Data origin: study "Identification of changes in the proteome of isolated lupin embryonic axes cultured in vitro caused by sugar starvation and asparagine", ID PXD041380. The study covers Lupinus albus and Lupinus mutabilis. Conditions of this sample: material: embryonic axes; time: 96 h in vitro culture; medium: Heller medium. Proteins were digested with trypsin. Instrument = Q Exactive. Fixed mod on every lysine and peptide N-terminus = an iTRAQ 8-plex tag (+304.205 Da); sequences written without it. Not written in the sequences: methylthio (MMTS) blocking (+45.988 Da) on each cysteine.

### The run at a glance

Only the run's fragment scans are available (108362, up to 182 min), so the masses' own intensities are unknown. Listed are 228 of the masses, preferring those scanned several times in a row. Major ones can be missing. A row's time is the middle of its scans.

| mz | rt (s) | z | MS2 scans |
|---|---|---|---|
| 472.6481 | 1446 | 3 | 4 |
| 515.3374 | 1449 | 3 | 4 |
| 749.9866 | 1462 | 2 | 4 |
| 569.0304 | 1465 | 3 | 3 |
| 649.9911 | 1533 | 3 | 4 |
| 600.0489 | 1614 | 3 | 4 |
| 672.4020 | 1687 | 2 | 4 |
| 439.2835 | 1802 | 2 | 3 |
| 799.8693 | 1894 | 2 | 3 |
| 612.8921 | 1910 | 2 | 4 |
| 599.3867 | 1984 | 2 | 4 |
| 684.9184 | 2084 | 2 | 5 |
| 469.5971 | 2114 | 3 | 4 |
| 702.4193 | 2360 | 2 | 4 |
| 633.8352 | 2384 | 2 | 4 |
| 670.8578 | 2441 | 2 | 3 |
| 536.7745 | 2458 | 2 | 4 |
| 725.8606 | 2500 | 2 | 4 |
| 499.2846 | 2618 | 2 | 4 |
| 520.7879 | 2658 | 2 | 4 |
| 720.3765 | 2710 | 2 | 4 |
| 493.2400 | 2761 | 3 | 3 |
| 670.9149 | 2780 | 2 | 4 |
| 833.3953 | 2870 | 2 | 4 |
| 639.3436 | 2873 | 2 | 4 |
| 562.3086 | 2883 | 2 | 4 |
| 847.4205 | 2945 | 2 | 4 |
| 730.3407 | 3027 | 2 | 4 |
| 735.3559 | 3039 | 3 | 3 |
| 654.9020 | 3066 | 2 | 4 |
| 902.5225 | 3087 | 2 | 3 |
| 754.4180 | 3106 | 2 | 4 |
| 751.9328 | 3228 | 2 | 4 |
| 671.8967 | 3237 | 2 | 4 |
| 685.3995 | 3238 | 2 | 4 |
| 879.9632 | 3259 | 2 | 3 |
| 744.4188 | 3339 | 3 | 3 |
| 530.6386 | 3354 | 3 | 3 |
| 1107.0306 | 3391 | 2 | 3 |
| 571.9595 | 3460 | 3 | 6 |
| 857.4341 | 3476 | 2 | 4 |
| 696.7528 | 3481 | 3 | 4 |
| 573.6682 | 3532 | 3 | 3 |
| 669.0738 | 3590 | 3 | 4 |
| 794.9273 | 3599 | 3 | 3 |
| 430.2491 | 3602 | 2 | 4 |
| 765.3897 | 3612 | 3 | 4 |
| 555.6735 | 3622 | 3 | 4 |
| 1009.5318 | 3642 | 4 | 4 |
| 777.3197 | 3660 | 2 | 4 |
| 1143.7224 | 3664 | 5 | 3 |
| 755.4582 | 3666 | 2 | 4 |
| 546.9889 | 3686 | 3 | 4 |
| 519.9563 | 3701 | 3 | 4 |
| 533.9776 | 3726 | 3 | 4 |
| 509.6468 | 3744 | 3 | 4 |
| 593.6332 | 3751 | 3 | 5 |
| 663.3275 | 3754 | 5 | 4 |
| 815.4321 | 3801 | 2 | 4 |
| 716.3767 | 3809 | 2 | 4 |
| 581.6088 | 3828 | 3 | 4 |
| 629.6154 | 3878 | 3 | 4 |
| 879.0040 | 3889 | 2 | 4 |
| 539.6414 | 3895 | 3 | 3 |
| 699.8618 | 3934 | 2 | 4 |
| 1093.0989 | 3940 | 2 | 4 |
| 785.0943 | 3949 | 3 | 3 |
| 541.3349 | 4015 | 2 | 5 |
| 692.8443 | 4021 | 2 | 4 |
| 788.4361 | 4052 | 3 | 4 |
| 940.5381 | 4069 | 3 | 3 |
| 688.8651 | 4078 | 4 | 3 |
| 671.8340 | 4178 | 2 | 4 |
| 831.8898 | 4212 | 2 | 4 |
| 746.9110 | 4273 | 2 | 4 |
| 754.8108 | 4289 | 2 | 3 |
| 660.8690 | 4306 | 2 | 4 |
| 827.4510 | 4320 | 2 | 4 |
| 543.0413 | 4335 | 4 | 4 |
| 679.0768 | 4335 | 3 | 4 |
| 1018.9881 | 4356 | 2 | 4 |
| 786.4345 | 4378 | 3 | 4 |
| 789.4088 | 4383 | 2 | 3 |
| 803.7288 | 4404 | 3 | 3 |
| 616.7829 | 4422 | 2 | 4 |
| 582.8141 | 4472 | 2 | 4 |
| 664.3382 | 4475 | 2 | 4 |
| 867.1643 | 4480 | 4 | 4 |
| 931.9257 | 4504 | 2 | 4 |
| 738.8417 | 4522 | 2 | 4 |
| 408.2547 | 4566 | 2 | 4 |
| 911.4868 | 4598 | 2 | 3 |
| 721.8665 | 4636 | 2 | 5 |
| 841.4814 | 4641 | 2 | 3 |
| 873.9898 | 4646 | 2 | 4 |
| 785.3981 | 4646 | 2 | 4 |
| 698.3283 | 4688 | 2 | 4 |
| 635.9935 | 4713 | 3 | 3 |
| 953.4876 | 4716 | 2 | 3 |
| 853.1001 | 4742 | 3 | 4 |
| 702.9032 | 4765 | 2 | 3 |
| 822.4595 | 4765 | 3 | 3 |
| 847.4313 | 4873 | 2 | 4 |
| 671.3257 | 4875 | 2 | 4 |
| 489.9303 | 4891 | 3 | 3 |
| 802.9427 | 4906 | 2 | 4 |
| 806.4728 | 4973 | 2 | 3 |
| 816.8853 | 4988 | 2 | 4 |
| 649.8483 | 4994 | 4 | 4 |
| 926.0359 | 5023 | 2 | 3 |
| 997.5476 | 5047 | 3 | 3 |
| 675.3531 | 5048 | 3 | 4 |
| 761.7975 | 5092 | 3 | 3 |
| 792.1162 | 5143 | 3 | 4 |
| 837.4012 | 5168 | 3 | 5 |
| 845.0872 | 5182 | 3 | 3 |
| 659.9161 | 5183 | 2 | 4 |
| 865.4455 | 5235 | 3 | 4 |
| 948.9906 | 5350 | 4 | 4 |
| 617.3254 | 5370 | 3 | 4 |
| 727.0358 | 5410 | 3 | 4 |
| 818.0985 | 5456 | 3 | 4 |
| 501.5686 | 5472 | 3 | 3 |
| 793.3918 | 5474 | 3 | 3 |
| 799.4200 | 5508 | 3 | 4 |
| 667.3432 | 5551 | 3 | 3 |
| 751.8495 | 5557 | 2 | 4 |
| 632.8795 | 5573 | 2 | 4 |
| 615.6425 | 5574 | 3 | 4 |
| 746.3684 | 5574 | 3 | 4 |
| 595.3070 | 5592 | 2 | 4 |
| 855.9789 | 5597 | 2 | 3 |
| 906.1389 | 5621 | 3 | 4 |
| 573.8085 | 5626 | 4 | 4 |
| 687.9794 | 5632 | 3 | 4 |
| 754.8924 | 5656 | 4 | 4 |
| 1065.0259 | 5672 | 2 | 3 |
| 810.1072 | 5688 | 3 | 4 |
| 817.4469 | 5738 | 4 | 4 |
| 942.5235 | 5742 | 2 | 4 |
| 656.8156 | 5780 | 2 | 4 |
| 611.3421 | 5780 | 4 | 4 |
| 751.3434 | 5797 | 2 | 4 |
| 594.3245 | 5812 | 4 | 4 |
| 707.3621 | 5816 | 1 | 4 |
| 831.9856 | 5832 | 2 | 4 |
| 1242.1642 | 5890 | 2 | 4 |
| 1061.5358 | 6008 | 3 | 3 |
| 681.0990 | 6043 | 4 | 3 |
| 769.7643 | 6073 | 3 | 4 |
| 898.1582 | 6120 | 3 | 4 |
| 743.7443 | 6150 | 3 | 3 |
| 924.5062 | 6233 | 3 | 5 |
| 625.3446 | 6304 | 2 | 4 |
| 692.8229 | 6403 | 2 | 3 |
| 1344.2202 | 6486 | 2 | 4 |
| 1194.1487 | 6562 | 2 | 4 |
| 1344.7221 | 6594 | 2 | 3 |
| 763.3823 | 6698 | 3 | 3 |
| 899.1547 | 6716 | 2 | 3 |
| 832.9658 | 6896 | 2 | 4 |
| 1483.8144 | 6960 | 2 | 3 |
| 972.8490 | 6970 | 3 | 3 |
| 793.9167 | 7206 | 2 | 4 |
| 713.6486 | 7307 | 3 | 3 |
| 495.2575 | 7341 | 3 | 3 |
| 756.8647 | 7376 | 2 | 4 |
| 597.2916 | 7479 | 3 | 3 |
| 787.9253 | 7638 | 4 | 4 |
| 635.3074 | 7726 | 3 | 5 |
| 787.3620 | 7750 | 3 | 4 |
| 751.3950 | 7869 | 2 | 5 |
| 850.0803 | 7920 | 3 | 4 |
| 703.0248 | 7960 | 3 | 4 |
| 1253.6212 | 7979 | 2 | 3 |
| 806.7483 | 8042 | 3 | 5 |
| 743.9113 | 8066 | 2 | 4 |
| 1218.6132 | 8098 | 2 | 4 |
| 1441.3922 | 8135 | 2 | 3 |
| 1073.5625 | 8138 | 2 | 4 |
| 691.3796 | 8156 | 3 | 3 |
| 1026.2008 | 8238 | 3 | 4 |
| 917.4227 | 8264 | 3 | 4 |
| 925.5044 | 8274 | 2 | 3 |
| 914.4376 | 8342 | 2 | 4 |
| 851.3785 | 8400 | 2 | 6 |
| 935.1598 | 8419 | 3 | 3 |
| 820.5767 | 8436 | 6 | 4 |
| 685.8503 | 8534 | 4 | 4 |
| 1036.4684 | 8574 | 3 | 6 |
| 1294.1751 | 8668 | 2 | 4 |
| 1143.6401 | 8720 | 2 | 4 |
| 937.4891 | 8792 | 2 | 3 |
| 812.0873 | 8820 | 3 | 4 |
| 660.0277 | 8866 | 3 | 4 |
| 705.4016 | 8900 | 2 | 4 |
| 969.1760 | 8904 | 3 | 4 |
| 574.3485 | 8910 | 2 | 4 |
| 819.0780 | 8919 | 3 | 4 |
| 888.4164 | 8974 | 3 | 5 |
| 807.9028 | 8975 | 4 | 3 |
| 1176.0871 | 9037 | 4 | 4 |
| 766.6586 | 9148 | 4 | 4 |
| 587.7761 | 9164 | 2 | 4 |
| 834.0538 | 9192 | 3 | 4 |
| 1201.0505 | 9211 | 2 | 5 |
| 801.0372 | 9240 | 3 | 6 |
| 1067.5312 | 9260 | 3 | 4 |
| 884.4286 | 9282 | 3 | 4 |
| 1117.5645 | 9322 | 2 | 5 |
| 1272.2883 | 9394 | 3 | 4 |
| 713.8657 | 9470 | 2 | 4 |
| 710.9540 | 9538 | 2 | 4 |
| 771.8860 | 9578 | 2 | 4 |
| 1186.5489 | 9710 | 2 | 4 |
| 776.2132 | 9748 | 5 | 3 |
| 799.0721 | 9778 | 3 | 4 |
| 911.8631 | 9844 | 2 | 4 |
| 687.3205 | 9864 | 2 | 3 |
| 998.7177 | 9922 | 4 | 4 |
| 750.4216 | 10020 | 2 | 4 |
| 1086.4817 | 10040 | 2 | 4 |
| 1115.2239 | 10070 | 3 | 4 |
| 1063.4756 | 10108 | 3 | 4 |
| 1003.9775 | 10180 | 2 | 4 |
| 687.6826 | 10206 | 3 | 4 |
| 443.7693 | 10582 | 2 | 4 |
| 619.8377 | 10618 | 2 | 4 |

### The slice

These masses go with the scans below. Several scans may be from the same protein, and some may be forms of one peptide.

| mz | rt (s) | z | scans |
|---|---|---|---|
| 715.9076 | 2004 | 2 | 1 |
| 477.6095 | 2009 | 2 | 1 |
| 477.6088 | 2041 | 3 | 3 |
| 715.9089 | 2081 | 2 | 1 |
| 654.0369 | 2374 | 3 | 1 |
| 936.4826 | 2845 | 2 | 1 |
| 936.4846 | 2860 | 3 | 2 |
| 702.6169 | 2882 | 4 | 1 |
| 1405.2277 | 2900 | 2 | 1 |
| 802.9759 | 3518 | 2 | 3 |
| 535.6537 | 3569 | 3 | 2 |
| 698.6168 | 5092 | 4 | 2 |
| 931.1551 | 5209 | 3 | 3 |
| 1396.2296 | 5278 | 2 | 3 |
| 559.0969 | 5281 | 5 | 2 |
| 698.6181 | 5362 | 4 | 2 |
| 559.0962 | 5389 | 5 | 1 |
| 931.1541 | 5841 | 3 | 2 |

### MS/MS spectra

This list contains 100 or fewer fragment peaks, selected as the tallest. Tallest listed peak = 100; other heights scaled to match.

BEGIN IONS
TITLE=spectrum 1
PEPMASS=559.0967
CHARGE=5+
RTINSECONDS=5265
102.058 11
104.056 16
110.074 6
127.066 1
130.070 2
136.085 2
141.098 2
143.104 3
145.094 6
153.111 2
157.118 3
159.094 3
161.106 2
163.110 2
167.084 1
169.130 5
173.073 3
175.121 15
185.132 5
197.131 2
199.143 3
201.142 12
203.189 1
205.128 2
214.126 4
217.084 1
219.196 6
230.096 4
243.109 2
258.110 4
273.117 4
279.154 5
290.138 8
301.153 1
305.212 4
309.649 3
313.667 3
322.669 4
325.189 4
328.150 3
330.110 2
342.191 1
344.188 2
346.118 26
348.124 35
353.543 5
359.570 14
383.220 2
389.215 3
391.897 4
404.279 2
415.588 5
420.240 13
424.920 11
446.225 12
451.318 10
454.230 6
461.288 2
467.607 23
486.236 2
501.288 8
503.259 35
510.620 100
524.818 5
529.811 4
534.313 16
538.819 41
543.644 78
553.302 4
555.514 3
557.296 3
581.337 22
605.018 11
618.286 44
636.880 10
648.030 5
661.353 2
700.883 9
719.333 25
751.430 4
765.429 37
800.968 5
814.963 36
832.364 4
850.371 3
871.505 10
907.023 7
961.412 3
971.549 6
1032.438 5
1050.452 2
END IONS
Hits:
1. DHSKPVQEVIAEMTDGGVDR (confidence 0.99)
Fragment annotation:
175.121,y1
389.215,y3
503.259,y5
618.286,y6
309.649,y6 2+
719.333,y7
850.371,y8
1050.452,y10
420.240,b1
557.296,b2
279.154,b2 2+
322.669,b3 2+
538.819,b4 2+
391.897,b5 3+
636.880,b6 2+
424.920,b6 3+
467.607,b7 3+
765.429,b8 2+
510.620,b8 3+
814.963,b9 2+
543.644,b9 3+
871.505,b10 2+
581.337,b10 3+
907.023,b11 2+
605.018,b11 3+
971.549,b12 2+
648.030,b12 3+
273.117,y2-NH3
486.236,y5-NH3
832.364,y8-H2O
961.412,y9-H2O
1032.438,y10-H2O
313.667,b3-H2O 2+
529.811,b4-H2O 2+
258.110,internal QE
325.189,internal PVQ
330.110,internal MTD-H2O
348.124,internal MTD
454.230,internal PVQE
553.302,internal PVQEV
110.074,imm(H)
305.212,cleaved tag

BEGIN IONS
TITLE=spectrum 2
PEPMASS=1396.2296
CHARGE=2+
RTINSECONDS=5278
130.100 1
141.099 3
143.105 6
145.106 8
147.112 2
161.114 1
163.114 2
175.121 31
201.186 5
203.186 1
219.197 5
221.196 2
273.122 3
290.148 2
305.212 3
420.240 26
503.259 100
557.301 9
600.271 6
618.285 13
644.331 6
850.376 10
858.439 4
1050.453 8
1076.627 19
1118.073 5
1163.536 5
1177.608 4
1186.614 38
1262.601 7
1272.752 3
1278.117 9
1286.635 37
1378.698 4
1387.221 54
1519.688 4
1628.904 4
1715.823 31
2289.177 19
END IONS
The same neutral mass as scan 1, in a different charge state and at about the same time. The peaks in common include scan 1's b1, b2, y1, y5, y6, y8 and y10.
Hits:
1. DHSKPVQEVIAEMTDGGVDR (confidence 0.99)
Fragment annotation:
175.121,y1
290.148,y2
503.259,y5
618.285,y6
850.376,y8
1050.453,y10
1163.536,y11
1262.601,y12
1519.688,y14
1715.823,y16
1118.073,y18 2+
1186.614,y19 2+
420.240,b1
557.301,b2
644.331,b3
1076.627,b4
1272.752,b6
1628.904,b9
2289.177,b15
273.122,y2-NH3
600.271,y6-H2O
1177.608,y19-H2O 2+
1387.221,p-H2O 2+
305.212,cleaved tag

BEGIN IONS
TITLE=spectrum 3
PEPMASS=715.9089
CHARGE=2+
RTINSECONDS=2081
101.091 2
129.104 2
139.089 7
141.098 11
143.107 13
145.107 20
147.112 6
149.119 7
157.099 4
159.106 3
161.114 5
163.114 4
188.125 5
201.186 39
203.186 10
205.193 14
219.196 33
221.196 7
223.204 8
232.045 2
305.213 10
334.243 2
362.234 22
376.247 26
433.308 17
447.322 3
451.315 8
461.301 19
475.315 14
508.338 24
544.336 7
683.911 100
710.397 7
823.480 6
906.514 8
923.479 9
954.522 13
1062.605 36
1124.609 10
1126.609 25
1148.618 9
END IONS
Hits:
1. GVM[Oxidation]LSDGK (confidence 0.99)
Fragment annotation:
451.315,y1
508.338,y2
710.397,y4
823.480,y5
362.234,b1
461.301,b2
923.479,b6
906.514,y6-CH4SO
544.336,b3-CH4SO
433.308,a2
683.911,p-CH4SO 2+
305.213,cleaved tag

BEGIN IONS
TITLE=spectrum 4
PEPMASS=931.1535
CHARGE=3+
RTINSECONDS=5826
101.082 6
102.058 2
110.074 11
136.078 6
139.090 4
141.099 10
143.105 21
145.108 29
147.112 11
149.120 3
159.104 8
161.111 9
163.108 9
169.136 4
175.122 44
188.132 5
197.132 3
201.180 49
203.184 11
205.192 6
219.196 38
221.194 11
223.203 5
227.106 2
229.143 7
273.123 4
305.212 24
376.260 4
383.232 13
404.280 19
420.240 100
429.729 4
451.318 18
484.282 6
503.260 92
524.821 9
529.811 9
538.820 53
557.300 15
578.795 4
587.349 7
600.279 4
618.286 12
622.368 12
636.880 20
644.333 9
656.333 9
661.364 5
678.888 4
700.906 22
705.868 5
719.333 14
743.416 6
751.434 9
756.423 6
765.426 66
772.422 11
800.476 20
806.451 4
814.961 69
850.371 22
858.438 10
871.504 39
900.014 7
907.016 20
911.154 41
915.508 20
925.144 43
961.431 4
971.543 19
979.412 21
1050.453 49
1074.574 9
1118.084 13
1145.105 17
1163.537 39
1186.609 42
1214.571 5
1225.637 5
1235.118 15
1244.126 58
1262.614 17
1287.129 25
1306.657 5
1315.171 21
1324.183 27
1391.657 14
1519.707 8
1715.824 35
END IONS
Same neutral mass as scan 2, at another charge, but 9 min later. Recurring here: scan 2's y8, y10, y11, y12, y14, y16, y18 2+ and y19 2+.
Hits:
1. DHSKPVQEVIAEMTDGGVDR (confidence 0.99)
Fragment annotation:
175.122,y1
503.260,y5
618.286,y6
719.333,y7
850.371,y8
979.412,y9
1050.453,y10
1163.537,y11
1262.614,y12
1391.657,y13
1519.707,y14
1715.824,y16
1074.574,y17 2+
1118.084,y18 2+
1186.609,y19 2+
420.240,b1
557.300,b2
644.333,b3
538.820,b4 2+
587.349,b5 2+
636.880,b6 2+
700.906,b7 2+
765.426,b8 2+
814.961,b9 2+
871.504,b10 2+
907.016,b11 2+
971.543,b12 2+
1145.105,b15 2+
273.123,y2-NH3
600.279,y6-H2O
529.811,b4-H2O 2+
756.423,b8-H2O 2+
806.451,b9-NH3 2+
925.144,p-H2O 3+
110.074,imm(H)
305.212,cleaved tag

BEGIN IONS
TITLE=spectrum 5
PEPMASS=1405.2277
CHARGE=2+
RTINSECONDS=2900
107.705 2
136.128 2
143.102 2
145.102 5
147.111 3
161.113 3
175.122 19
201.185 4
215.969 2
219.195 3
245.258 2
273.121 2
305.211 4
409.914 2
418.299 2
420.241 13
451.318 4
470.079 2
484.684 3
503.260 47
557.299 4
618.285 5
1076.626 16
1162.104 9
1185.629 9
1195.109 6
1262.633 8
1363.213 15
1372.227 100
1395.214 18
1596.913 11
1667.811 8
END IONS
Hits:
1. DHSKPVQEVIAEM[Oxidation]TDGGVDR as its M+2 isotope (confidence 0.80)
2. DHSKPVQ[Deamidated]EVIAEM[Oxidation]TDGGVDR as its M+1 isotope (confidence 0.10)
Either deamidation, or the instrument picked a heavier isotope.
Fragment annotation (top candidate):
175.122,y1
503.260,y5
618.285,y6
420.241,b1
557.299,b2
1076.626,b4
273.121,y2-NH3
1372.227,p-CH4SO 2+
1395.214,p-H2O 2+
305.211,cleaved tag

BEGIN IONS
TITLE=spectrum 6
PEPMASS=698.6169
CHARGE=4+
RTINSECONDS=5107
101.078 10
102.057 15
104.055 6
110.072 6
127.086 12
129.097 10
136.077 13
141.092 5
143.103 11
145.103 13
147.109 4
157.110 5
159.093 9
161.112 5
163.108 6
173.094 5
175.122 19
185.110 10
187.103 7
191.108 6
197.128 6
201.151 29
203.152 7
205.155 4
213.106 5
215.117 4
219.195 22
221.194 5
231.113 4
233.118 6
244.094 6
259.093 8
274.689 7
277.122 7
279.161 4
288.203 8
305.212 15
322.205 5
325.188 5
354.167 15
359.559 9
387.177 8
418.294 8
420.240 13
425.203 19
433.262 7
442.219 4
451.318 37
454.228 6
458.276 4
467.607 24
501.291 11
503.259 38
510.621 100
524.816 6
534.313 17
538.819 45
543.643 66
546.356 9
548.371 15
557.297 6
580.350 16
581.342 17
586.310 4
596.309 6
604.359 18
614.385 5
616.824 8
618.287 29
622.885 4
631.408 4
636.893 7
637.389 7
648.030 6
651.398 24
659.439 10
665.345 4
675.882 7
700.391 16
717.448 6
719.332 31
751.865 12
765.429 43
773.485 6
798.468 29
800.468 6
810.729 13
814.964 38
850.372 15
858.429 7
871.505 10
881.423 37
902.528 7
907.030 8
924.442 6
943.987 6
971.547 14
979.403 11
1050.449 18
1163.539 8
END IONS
The same neutral mass as scan 4, in a different charge state, but 12 min earlier. Recurring here: scan 4's y1, y5, y6, y7, y8, y9, y10 and y11.
Hits:
1. DHSKPVQEVIAEMTDGGVDR (confidence 0.99)
Fragment annotation:
175.122,y1
503.259,y5
618.287,y6
719.332,y7
850.372,y8
979.403,y9
1050.449,y10
1163.539,y11
858.429,y16 2+
420.240,b1
557.297,b2
538.819,b4 2+
467.607,b7 3+
765.429,b8 2+
510.621,b8 3+
814.964,b9 2+
543.643,b9 3+
871.505,b10 2+
581.342,b10 3+
907.030,b11 2+
971.547,b12 2+
648.030,b12 3+
157.110,y1-H2O
197.128,internal PV
325.188,internal PVQ
454.228,internal PVQE
104.055,imm(M)
110.072,imm(H)
305.212,cleaved tag

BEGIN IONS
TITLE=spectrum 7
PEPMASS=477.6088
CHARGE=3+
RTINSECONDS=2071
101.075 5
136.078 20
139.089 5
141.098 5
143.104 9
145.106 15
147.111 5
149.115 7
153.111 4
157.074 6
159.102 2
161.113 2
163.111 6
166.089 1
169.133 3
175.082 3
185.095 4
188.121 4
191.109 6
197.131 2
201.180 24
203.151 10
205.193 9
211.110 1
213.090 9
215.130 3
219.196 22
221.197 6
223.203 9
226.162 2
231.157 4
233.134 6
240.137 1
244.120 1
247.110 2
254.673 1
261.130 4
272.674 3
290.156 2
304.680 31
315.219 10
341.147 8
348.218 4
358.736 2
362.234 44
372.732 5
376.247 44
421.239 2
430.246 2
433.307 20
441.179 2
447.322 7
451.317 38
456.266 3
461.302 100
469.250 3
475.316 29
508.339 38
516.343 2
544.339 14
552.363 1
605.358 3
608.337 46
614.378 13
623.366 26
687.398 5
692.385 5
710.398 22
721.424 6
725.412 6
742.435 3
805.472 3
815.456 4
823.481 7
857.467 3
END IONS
Same neutral mass as scan 3, in a different charge state and at about the same time. Shared peaks include scan 3's b1, b2, y1, y2, y4 and y5.
Hits:
1. GVM[Oxidation]LSDGK (confidence 0.99)
Fragment annotation:
451.317,y1
226.162,y1 2+
508.339,y2
254.673,y2 2+
623.366,y3
710.398,y4
823.481,y5
362.234,b1
461.302,b2
608.337,b3
721.424,b4
605.358,y3-H2O
692.385,y4-H2O
805.472,y5-H2O
544.339,b3-CH4SO
433.307,a2
247.110,internal VM[Oxidation]

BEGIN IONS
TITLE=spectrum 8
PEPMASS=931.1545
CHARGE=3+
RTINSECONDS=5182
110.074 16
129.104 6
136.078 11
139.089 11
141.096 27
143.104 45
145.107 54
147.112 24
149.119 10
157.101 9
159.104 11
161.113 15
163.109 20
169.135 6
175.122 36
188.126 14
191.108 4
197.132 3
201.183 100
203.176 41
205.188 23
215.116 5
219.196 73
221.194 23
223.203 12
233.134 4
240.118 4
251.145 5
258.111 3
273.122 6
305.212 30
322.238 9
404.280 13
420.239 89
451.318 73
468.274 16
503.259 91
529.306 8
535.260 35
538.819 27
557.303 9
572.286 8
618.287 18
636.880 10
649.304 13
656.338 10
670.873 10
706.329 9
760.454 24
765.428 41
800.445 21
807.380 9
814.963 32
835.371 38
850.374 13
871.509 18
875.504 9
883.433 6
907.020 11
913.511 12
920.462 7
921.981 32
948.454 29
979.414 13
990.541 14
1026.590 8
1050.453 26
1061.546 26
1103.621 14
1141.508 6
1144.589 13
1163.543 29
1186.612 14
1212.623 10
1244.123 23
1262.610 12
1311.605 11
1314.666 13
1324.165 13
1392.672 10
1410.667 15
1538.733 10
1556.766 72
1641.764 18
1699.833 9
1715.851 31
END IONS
Same neutral mass as scan 2, in a different charge state, but 2 min earlier. The peaks in common include scan 2's y5, y6, y8, y10, y11, y12, y16 and y19 2+.
Hits:
1. DHSKPVQEVIAEMTDGGVDR (confidence 0.99)
Fragment annotation:
175.122,y1
503.259,y5
618.287,y6
850.374,y8
979.414,y9
1050.453,y10
1163.543,y11
1262.610,y12
1715.851,y16
1186.612,y19 2+
420.239,b1
557.303,b2
538.819,b4 2+
636.880,b6 2+
765.428,b8 2+
814.963,b9 2+
871.509,b10 2+
907.020,b11 2+
273.122,y2-NH3
529.306,a2
110.074,imm(H)
305.212,cleaved tag

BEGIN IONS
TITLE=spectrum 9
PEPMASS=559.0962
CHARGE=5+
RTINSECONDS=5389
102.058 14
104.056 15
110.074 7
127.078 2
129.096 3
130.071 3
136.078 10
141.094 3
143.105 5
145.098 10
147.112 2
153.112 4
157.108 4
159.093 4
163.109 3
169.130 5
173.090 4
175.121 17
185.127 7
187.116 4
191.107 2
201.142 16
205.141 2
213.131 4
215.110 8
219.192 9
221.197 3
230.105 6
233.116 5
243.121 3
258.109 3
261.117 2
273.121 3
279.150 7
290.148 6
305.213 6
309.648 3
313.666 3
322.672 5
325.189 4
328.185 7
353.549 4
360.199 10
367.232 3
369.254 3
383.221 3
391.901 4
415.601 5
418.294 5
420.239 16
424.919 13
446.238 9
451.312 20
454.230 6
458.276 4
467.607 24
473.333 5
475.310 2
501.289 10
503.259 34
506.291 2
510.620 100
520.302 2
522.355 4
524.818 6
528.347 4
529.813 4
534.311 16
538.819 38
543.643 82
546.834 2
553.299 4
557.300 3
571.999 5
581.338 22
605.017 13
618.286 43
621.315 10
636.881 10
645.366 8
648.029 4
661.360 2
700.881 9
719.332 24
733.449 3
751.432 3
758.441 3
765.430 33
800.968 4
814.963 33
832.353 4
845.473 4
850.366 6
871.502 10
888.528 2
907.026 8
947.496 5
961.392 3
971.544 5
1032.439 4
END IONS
The same neutral mass as scan 2, in a different charge state, but 2 min later. The peaks in common include scan 2's b1, b2, y1, y2, y5, y6 and y8.
Hits:
1. DHSKPVQEVIAEMTDGGVDR (confidence 0.99)
Fragment annotation:
175.121,y1
290.148,y2
446.238,y4
503.259,y5
618.286,y6
309.648,y6 2+
719.332,y7
850.366,y8
420.239,b1
557.300,b2
279.150,b2 2+
322.672,b3 2+
538.819,b4 2+
391.901,b5 3+
636.881,b6 2+
424.919,b6 3+
467.607,b7 3+
765.430,b8 2+
510.620,b8 3+
814.963,b9 2+
543.643,b9 3+
871.502,b10 2+
581.338,b10 3+
907.026,b11 2+
605.017,b11 3+
971.544,b12 2+
648.029,b12 3+
157.108,y1-H2O
273.121,y2-NH3
215.110,y4-NH3 2+
832.353,y8-H2O
961.392,y9-H2O
1032.439,y10-H2O
313.666,b3-H2O 2+
529.813,b4-H2O 2+
185.127,internal IA
258.109,internal QE
325.189,internal PVQ
454.230,internal PVQE
553.299,internal PVQEV
104.056,imm(M)
110.074,imm(H)
305.213,cleaved tag

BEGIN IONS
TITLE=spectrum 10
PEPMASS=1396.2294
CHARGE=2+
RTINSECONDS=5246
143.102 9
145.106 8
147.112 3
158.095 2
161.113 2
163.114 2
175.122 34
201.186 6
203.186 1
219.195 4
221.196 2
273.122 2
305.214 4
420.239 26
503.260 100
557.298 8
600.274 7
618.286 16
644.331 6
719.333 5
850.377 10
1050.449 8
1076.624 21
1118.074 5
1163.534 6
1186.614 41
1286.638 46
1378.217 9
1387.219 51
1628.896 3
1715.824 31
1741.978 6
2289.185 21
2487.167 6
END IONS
The same neutral mass as scan 9, in a different charge state, but 2 min earlier. Recurring here: scan 9's b1, b2, y1, y5, y6, y7 and y8.
Hits:
1. DHSKPVQEVIAEMTDGGVDR (confidence 0.99)
Fragment annotation:
175.122,y1
503.260,y5
618.286,y6
719.333,y7
850.377,y8
1050.449,y10
1163.534,y11
1715.824,y16
1118.074,y18 2+
1186.614,y19 2+
420.239,b1
557.298,b2
644.331,b3
1076.624,b4
1628.896,b9
1741.978,b10
2289.185,b15
158.095,y1-NH3
273.122,y2-NH3
600.274,y6-H2O
1387.219,p-H2O 2+
305.214,cleaved tag

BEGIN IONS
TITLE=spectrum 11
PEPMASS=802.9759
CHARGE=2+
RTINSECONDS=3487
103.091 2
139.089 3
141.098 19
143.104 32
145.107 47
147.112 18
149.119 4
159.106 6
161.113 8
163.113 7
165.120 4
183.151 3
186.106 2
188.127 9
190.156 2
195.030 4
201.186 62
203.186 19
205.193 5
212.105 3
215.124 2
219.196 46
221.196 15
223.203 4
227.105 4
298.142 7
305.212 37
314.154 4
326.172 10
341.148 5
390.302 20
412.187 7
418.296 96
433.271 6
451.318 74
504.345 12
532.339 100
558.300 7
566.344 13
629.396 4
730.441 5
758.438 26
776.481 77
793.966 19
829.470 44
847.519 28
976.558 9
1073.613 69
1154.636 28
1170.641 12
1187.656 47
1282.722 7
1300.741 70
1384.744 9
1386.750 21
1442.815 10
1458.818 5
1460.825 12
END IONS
Hits:
1. INPEAPLDK (confidence 0.99)
Fragment annotation:
451.318,y1
566.344,y2
776.481,y4
847.519,y5
976.558,y6
1073.613,y7
1187.656,y8
418.296,b1
532.339,b2
629.396,b3
758.438,b4
829.470,b5
1154.636,b8
1170.641,y8-NH3
390.302,a1
504.345,a2
730.441,a4
793.966,p-H2O 2+
298.142,internal PEA
326.172,internal PLD
305.212,cleaved tag

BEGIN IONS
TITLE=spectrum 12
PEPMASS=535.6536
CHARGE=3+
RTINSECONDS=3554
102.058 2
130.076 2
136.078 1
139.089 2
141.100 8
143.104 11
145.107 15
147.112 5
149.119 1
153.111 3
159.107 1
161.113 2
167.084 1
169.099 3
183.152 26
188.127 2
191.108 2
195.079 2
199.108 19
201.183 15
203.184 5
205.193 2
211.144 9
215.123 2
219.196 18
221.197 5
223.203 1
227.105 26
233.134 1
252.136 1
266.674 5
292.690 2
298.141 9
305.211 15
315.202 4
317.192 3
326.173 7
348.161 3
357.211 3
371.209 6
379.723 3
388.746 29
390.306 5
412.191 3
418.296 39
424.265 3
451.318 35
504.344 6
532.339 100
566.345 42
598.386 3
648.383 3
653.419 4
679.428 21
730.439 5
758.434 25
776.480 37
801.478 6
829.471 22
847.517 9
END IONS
The same neutral mass as scan 11, in a different charge state. The peaks in common include that scan's b1, b2, b4, b5, y1, y2, y4 and y5.
Hits:
1. INPEAPLDK (confidence 0.99)
Fragment annotation:
451.318,y1
566.345,y2
679.428,y3
776.480,y4
388.746,y4 2+
847.517,y5
424.265,y5 2+
418.296,b1
532.339,b2
758.434,b4
829.471,b5
504.344,a2
730.439,a4
801.478,a5
211.144,internal PL
298.141,internal PEA
326.173,internal PLD
305.211,cleaved tag

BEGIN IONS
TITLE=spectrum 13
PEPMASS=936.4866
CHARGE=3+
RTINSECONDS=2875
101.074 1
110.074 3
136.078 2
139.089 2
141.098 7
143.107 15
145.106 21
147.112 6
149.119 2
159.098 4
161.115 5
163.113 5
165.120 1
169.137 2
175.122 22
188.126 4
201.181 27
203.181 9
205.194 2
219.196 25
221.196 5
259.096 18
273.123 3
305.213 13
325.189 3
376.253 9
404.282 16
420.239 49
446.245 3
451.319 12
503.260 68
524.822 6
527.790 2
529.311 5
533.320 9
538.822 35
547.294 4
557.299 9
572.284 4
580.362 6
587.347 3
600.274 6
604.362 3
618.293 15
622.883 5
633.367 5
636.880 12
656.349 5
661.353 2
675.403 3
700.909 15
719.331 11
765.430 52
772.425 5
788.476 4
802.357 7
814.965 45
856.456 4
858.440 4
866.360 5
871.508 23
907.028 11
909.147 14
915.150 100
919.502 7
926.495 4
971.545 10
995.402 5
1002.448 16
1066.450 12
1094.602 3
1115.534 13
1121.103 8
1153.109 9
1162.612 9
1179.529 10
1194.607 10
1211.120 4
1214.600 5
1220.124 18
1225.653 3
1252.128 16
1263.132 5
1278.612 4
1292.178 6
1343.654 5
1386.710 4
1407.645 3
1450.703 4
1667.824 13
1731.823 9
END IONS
Compared with scan 1, this peptide measures about 15.99 Da heavier. Shared peaks include that scan's b9 2+, b10 2+, b11 2+, b12 2+, y1, y5, y6 and y7. Moved by the same mass: scan 1's y8 to 866.360, y10 to 1066.450.
Hits:
1. DHSKPVQEVIAEM[Oxidation]TDGGVDR (confidence 0.99)
Fragment annotation:
175.122,y1
503.260,y5
618.293,y6
719.331,y7
866.360,y8
995.402,y9
1066.450,y10
1179.529,y11
1278.612,y12
1407.645,y13
1731.823,y16
1194.607,y19 2+
420.239,b1
557.299,b2
538.822,b4 2+
587.347,b5 2+
636.880,b6 2+
700.909,b7 2+
765.430,b8 2+
814.965,b9 2+
871.508,b10 2+
907.028,b11 2+
971.545,b12 2+
1153.109,b15 2+
273.123,y2-NH3
600.274,y6-H2O
1002.448,y10-CH4SO
1115.534,y11-CH4SO
1214.600,y12-CH4SO
1343.654,y13-CH4SO
1667.824,y16-CH4SO
1162.612,y19-CH4SO 2+
529.311,a2
915.150,p-CH4SO 3+
325.189,internal PVQ
110.074,imm(H)
305.213,cleaved tag

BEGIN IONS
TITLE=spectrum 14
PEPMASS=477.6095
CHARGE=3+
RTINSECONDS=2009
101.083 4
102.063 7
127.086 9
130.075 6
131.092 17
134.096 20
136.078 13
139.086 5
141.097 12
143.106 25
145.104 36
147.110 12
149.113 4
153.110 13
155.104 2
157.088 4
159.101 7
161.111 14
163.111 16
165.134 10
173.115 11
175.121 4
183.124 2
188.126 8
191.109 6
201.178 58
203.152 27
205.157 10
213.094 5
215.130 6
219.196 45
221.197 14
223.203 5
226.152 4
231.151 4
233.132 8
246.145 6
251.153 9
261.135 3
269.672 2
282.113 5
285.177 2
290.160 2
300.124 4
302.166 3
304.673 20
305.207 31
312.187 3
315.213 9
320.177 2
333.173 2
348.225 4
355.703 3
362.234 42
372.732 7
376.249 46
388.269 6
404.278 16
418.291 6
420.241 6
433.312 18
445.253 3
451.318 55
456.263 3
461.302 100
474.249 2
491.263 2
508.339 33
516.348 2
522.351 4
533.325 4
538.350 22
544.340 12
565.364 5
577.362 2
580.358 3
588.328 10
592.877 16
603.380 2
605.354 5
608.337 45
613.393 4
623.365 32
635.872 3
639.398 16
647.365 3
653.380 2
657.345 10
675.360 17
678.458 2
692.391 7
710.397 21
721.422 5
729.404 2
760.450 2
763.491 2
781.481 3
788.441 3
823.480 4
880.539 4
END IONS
The same precursor as scan 7. The peaks in common include that scan's b2, b3, b4, y1, y2, y3, y4 and y5.
Hits:
1. GVM[Oxidation]LSDGK (confidence 0.99)
Fragment annotation:
451.318,y1
508.339,y2
623.365,y3
312.187,y3 2+
710.397,y4
355.703,y4 2+
823.480,y5
362.234,b1
461.302,b2
608.337,b3
721.422,b4
605.354,y3-H2O
692.391,y4-H2O
544.340,b3-CH4SO
433.312,a2

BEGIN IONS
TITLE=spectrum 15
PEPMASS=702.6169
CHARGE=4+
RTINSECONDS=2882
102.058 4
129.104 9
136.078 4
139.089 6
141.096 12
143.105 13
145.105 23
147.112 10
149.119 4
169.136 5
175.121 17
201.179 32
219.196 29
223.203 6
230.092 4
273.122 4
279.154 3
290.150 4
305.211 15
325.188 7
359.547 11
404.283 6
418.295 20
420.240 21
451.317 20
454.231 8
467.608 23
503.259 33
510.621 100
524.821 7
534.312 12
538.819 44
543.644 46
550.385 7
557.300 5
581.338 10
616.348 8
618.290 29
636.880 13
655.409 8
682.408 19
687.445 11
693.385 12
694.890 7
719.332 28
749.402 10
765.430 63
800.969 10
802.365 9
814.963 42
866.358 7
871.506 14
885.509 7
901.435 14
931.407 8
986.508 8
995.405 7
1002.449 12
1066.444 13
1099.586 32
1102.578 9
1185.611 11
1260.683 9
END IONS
The same neutral mass as scan 13, in a different charge state and at about the same time. The peaks in common include that scan's b10 2+, y1, y5, y6, y7, y8, y9 and y10.
Hits:
1. DHSKPVQEVIAEM[Oxidation]TDGGVDR (confidence 0.99)
Fragment annotation:
175.121,y1
290.150,y2
503.259,y5
618.290,y6
719.332,y7
866.358,y8
995.405,y9
1066.444,y10
420.240,b1
557.300,b2
279.154,b2 2+
538.819,b4 2+
359.547,b4 3+
636.880,b6 2+
467.608,b7 3+
765.430,b8 2+
510.621,b8 3+
814.963,b9 2+
543.644,b9 3+
871.506,b10 2+
581.338,b10 3+
273.122,y2-NH3
802.365,y8-CH4SO
931.407,y9-CH4SO
1002.449,y10-CH4SO
1185.611,y19-H2O 2+
325.188,internal PVQ
454.231,internal PVQE
305.211,cleaved tag

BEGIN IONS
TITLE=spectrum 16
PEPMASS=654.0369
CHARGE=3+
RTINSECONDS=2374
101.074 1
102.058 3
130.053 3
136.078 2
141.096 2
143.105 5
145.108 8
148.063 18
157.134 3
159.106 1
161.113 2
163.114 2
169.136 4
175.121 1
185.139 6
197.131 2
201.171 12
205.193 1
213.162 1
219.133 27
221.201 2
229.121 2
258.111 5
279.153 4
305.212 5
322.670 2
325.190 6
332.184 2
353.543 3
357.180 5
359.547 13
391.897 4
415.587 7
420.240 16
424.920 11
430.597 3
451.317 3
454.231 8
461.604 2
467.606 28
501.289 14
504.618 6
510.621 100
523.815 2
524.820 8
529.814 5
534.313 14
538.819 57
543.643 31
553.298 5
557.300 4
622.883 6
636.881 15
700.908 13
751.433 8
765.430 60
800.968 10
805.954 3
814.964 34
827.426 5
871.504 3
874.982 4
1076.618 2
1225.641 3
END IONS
Against scan 6, this peptide measures about 831.35 Da lighter. Shared peaks include scan 6's b1, b2, b4 2+, b8 2+, b9 2+ and b10 2+. Moved by the same mass: scan 6's y11 to 332.184 (y3 here).
Hits:
1. DHSKPVQEVIAE (confidence 0.99)
Fragment annotation:
148.063,y1
332.184,y3
420.240,b1
557.300,b2
279.153,b2 2+
322.670,b3 2+
538.819,b4 2+
636.881,b6 2+
700.908,b7 2+
765.430,b8 2+
814.964,b9 2+
871.504,b10 2+
529.814,b4-H2O 2+
805.954,b9-H2O 2+
325.190,internal PVQ
357.180,internal VQE
454.231,internal PVQE
553.298,internal PVQEV
305.212,cleaved tag

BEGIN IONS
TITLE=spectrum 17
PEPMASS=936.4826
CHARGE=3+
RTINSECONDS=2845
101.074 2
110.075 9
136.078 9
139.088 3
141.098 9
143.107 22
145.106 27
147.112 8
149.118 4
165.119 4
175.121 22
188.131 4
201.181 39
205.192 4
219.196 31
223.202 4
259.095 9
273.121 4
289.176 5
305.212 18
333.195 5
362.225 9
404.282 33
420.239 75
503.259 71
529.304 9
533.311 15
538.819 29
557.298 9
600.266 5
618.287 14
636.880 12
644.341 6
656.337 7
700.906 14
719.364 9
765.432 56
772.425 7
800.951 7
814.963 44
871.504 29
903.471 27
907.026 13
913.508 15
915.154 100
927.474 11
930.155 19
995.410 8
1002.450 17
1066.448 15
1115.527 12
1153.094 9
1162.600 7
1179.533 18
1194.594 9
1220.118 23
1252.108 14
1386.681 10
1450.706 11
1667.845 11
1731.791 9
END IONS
Same precursor as scan 13. The peaks in common include that scan's b15 2+, y1, y5, y6, y9, y10, y11 and y19 2+.
Hits:
1. DHSKPVQEVIAEM[Oxidation]TDGGVDR (confidence 0.99)
Fragment annotation:
175.121,y1
503.259,y5
618.287,y6
995.410,y9
1066.448,y10
1179.533,y11
1194.594,y19 2+
420.239,b1
557.298,b2
538.819,b4 2+
636.880,b6 2+
700.906,b7 2+
765.432,b8 2+
814.963,b9 2+
871.504,b10 2+
907.026,b11 2+
1153.094,b15 2+
273.121,y2-NH3
600.266,y6-H2O
1002.450,y10-CH4SO
1115.527,y11-CH4SO
529.304,a2
915.154,p-CH4SO 3+
305.212,cleaved tag

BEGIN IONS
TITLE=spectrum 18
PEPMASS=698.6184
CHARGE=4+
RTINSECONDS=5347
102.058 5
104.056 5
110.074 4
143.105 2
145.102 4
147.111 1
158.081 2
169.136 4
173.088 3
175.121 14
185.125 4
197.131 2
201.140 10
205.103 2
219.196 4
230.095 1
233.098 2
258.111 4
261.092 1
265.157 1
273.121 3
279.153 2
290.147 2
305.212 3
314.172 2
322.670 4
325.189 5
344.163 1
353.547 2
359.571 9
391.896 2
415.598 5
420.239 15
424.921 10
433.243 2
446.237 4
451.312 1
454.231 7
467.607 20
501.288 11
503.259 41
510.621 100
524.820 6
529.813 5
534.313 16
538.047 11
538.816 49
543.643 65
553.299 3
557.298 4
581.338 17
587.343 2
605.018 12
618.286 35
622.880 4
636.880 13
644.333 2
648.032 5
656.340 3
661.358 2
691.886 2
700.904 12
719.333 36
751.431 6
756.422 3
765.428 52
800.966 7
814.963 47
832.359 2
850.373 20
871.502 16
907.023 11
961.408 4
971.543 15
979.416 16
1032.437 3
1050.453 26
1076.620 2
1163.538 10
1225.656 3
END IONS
Same neutral mass as scan 9, in a different charge state. The peaks in common include scan 9's b12 3+, y1, y2, y4, y5, y6, y7 and y8.
Hits:
1. DHSKPVQEVIAEMTDGGVDR (confidence 0.99)
Fragment annotation:
175.121,y1
290.147,y2
446.237,y4
503.259,y5
618.286,y6
719.333,y7
850.373,y8
979.416,y9
1050.453,y10
1163.538,y11
420.239,b1
557.298,b2
279.153,b2 2+
644.333,b3
322.670,b3 2+
1076.620,b4
538.816,b4 2+
587.343,b5 2+
391.896,b5 3+
636.880,b6 2+
424.921,b6 3+
700.904,b7 2+
467.607,b7 3+
765.428,b8 2+
510.621,b8 3+
814.963,b9 2+
543.643,b9 3+
871.502,b10 2+
581.338,b10 3+
907.023,b11 2+
605.018,b11 3+
971.543,b12 2+
648.032,b12 3+
273.121,y2-NH3
832.359,y8-H2O
961.408,y9-H2O
1032.437,y10-H2O
529.813,b4-H2O 2+
756.422,b8-H2O 2+
261.092,internal EM
314.172,internal IAE
325.189,internal PVQ
454.231,internal PVQE
553.299,internal PVQEV
104.056,imm(M)
110.074,imm(H)
305.212,cleaved tag

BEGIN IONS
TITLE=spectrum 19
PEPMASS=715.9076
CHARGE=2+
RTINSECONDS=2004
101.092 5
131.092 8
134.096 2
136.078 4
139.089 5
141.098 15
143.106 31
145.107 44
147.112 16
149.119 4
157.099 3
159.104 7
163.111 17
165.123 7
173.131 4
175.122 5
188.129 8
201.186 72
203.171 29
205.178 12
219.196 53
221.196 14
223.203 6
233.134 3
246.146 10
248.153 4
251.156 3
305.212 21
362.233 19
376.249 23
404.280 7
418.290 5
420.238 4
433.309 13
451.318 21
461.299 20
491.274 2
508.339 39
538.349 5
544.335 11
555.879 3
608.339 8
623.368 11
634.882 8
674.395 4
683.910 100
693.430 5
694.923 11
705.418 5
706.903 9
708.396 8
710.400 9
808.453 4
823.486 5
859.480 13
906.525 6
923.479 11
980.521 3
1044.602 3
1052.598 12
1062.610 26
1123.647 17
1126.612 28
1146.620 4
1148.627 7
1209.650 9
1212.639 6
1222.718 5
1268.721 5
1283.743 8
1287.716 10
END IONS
Same precursor as scan 3. Recurring here: that scan's b1, b2, b6, y1, y2, y4 and y5.
Hits:
1. GVM[Oxidation]LSDGK (confidence 0.99)
Fragment annotation:
451.318,y1
508.339,y2
623.368,y3
710.400,y4
823.486,y5
362.233,b1
461.299,b2
608.339,b3
808.453,b5
923.479,b6
906.525,y6-CH4SO
859.480,b6-CH4SO
433.309,a2
683.910,p-CH4SO 2+
706.903,p-H2O 2+
305.212,cleaved tag

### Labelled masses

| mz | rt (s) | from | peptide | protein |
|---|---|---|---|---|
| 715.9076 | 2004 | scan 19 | GVM[Oxidation]LSDGK | a variant or close relative of Alcohol dehydrogenase 1 (A0A6A4NIT5) |
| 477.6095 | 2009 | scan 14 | GVM[Oxidation]LSDGK | a variant or close relative of Alcohol dehydrogenase 1 (A0A6A4NIT5) |
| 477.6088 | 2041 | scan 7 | GVM[Oxidation]LSDGK | a variant or close relative of Alcohol dehydrogenase 1 (A0A6A4NIT5) |
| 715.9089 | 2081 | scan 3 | GVM[Oxidation]LSDGK | a variant or close relative of Alcohol dehydrogenase 1 (A0A6A4NIT5) |
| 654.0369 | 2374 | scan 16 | DHSKPVQEVIAE | Alcohol dehydrogenase 1 (A0A6A4NIT5) |
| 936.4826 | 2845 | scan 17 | DHSKPVQEVIAEM[Oxidation]TDGGVDR | Alcohol dehydrogenase 1 (A0A6A4NIT5) |
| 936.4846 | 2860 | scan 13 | DHSKPVQEVIAEM[Oxidation]TDGGVDR | Alcohol dehydrogenase 1 (A0A6A4NIT5) |
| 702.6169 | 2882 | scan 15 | DHSKPVQEVIAEM[Oxidation]TDGGVDR | Alcohol dehydrogenase 1 (A0A6A4NIT5) |
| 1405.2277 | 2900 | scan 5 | DHSKPVQEVIAEM[Oxidation]TDGGVDR as its M+2 isotope (uncertain) | Alcohol dehydrogenase 1 (A0A6A4NIT5) |
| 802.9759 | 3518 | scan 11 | INPEAPLDK | Alcohol dehydrogenase 1 (A0A6A4NIT5) |
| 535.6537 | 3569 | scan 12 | INPEAPLDK | Alcohol dehydrogenase 1 (A0A6A4NIT5) |
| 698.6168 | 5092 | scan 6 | DHSKPVQEVIAEMTDGGVDR | Alcohol dehydrogenase 1 (A0A6A4NIT5) |
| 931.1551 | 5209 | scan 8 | DHSKPVQEVIAEMTDGGVDR | Alcohol dehydrogenase 1 (A0A6A4NIT5) |
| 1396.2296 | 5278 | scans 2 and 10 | DHSKPVQEVIAEMTDGGVDR | Alcohol dehydrogenase 1 (A0A6A4NIT5) |
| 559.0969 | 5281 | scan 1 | DHSKPVQEVIAEMTDGGVDR | Alcohol dehydrogenase 1 (A0A6A4NIT5) |
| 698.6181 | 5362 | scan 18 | DHSKPVQEVIAEMTDGGVDR | Alcohol dehydrogenase 1 (A0A6A4NIT5) |
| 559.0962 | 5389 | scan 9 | DHSKPVQEVIAEMTDGGVDR | Alcohol dehydrogenase 1 (A0A6A4NIT5) |
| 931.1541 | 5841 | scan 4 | DHSKPVQEVIAEMTDGGVDR | Alcohol dehydrogenase 1 (A0A6A4NIT5) |

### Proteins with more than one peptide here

- Scans 1, 2, 3, 4, 5, 6, 7, 8, 9, 10, 11, 12, 13, 14, 15, 16, 17, 18 and 19: 4 peptides of Alcohol dehydrogenase 1 (Lalb_Chr23g0271341, A0A6A4NIT5, Lupinus albus) or of its close relatives.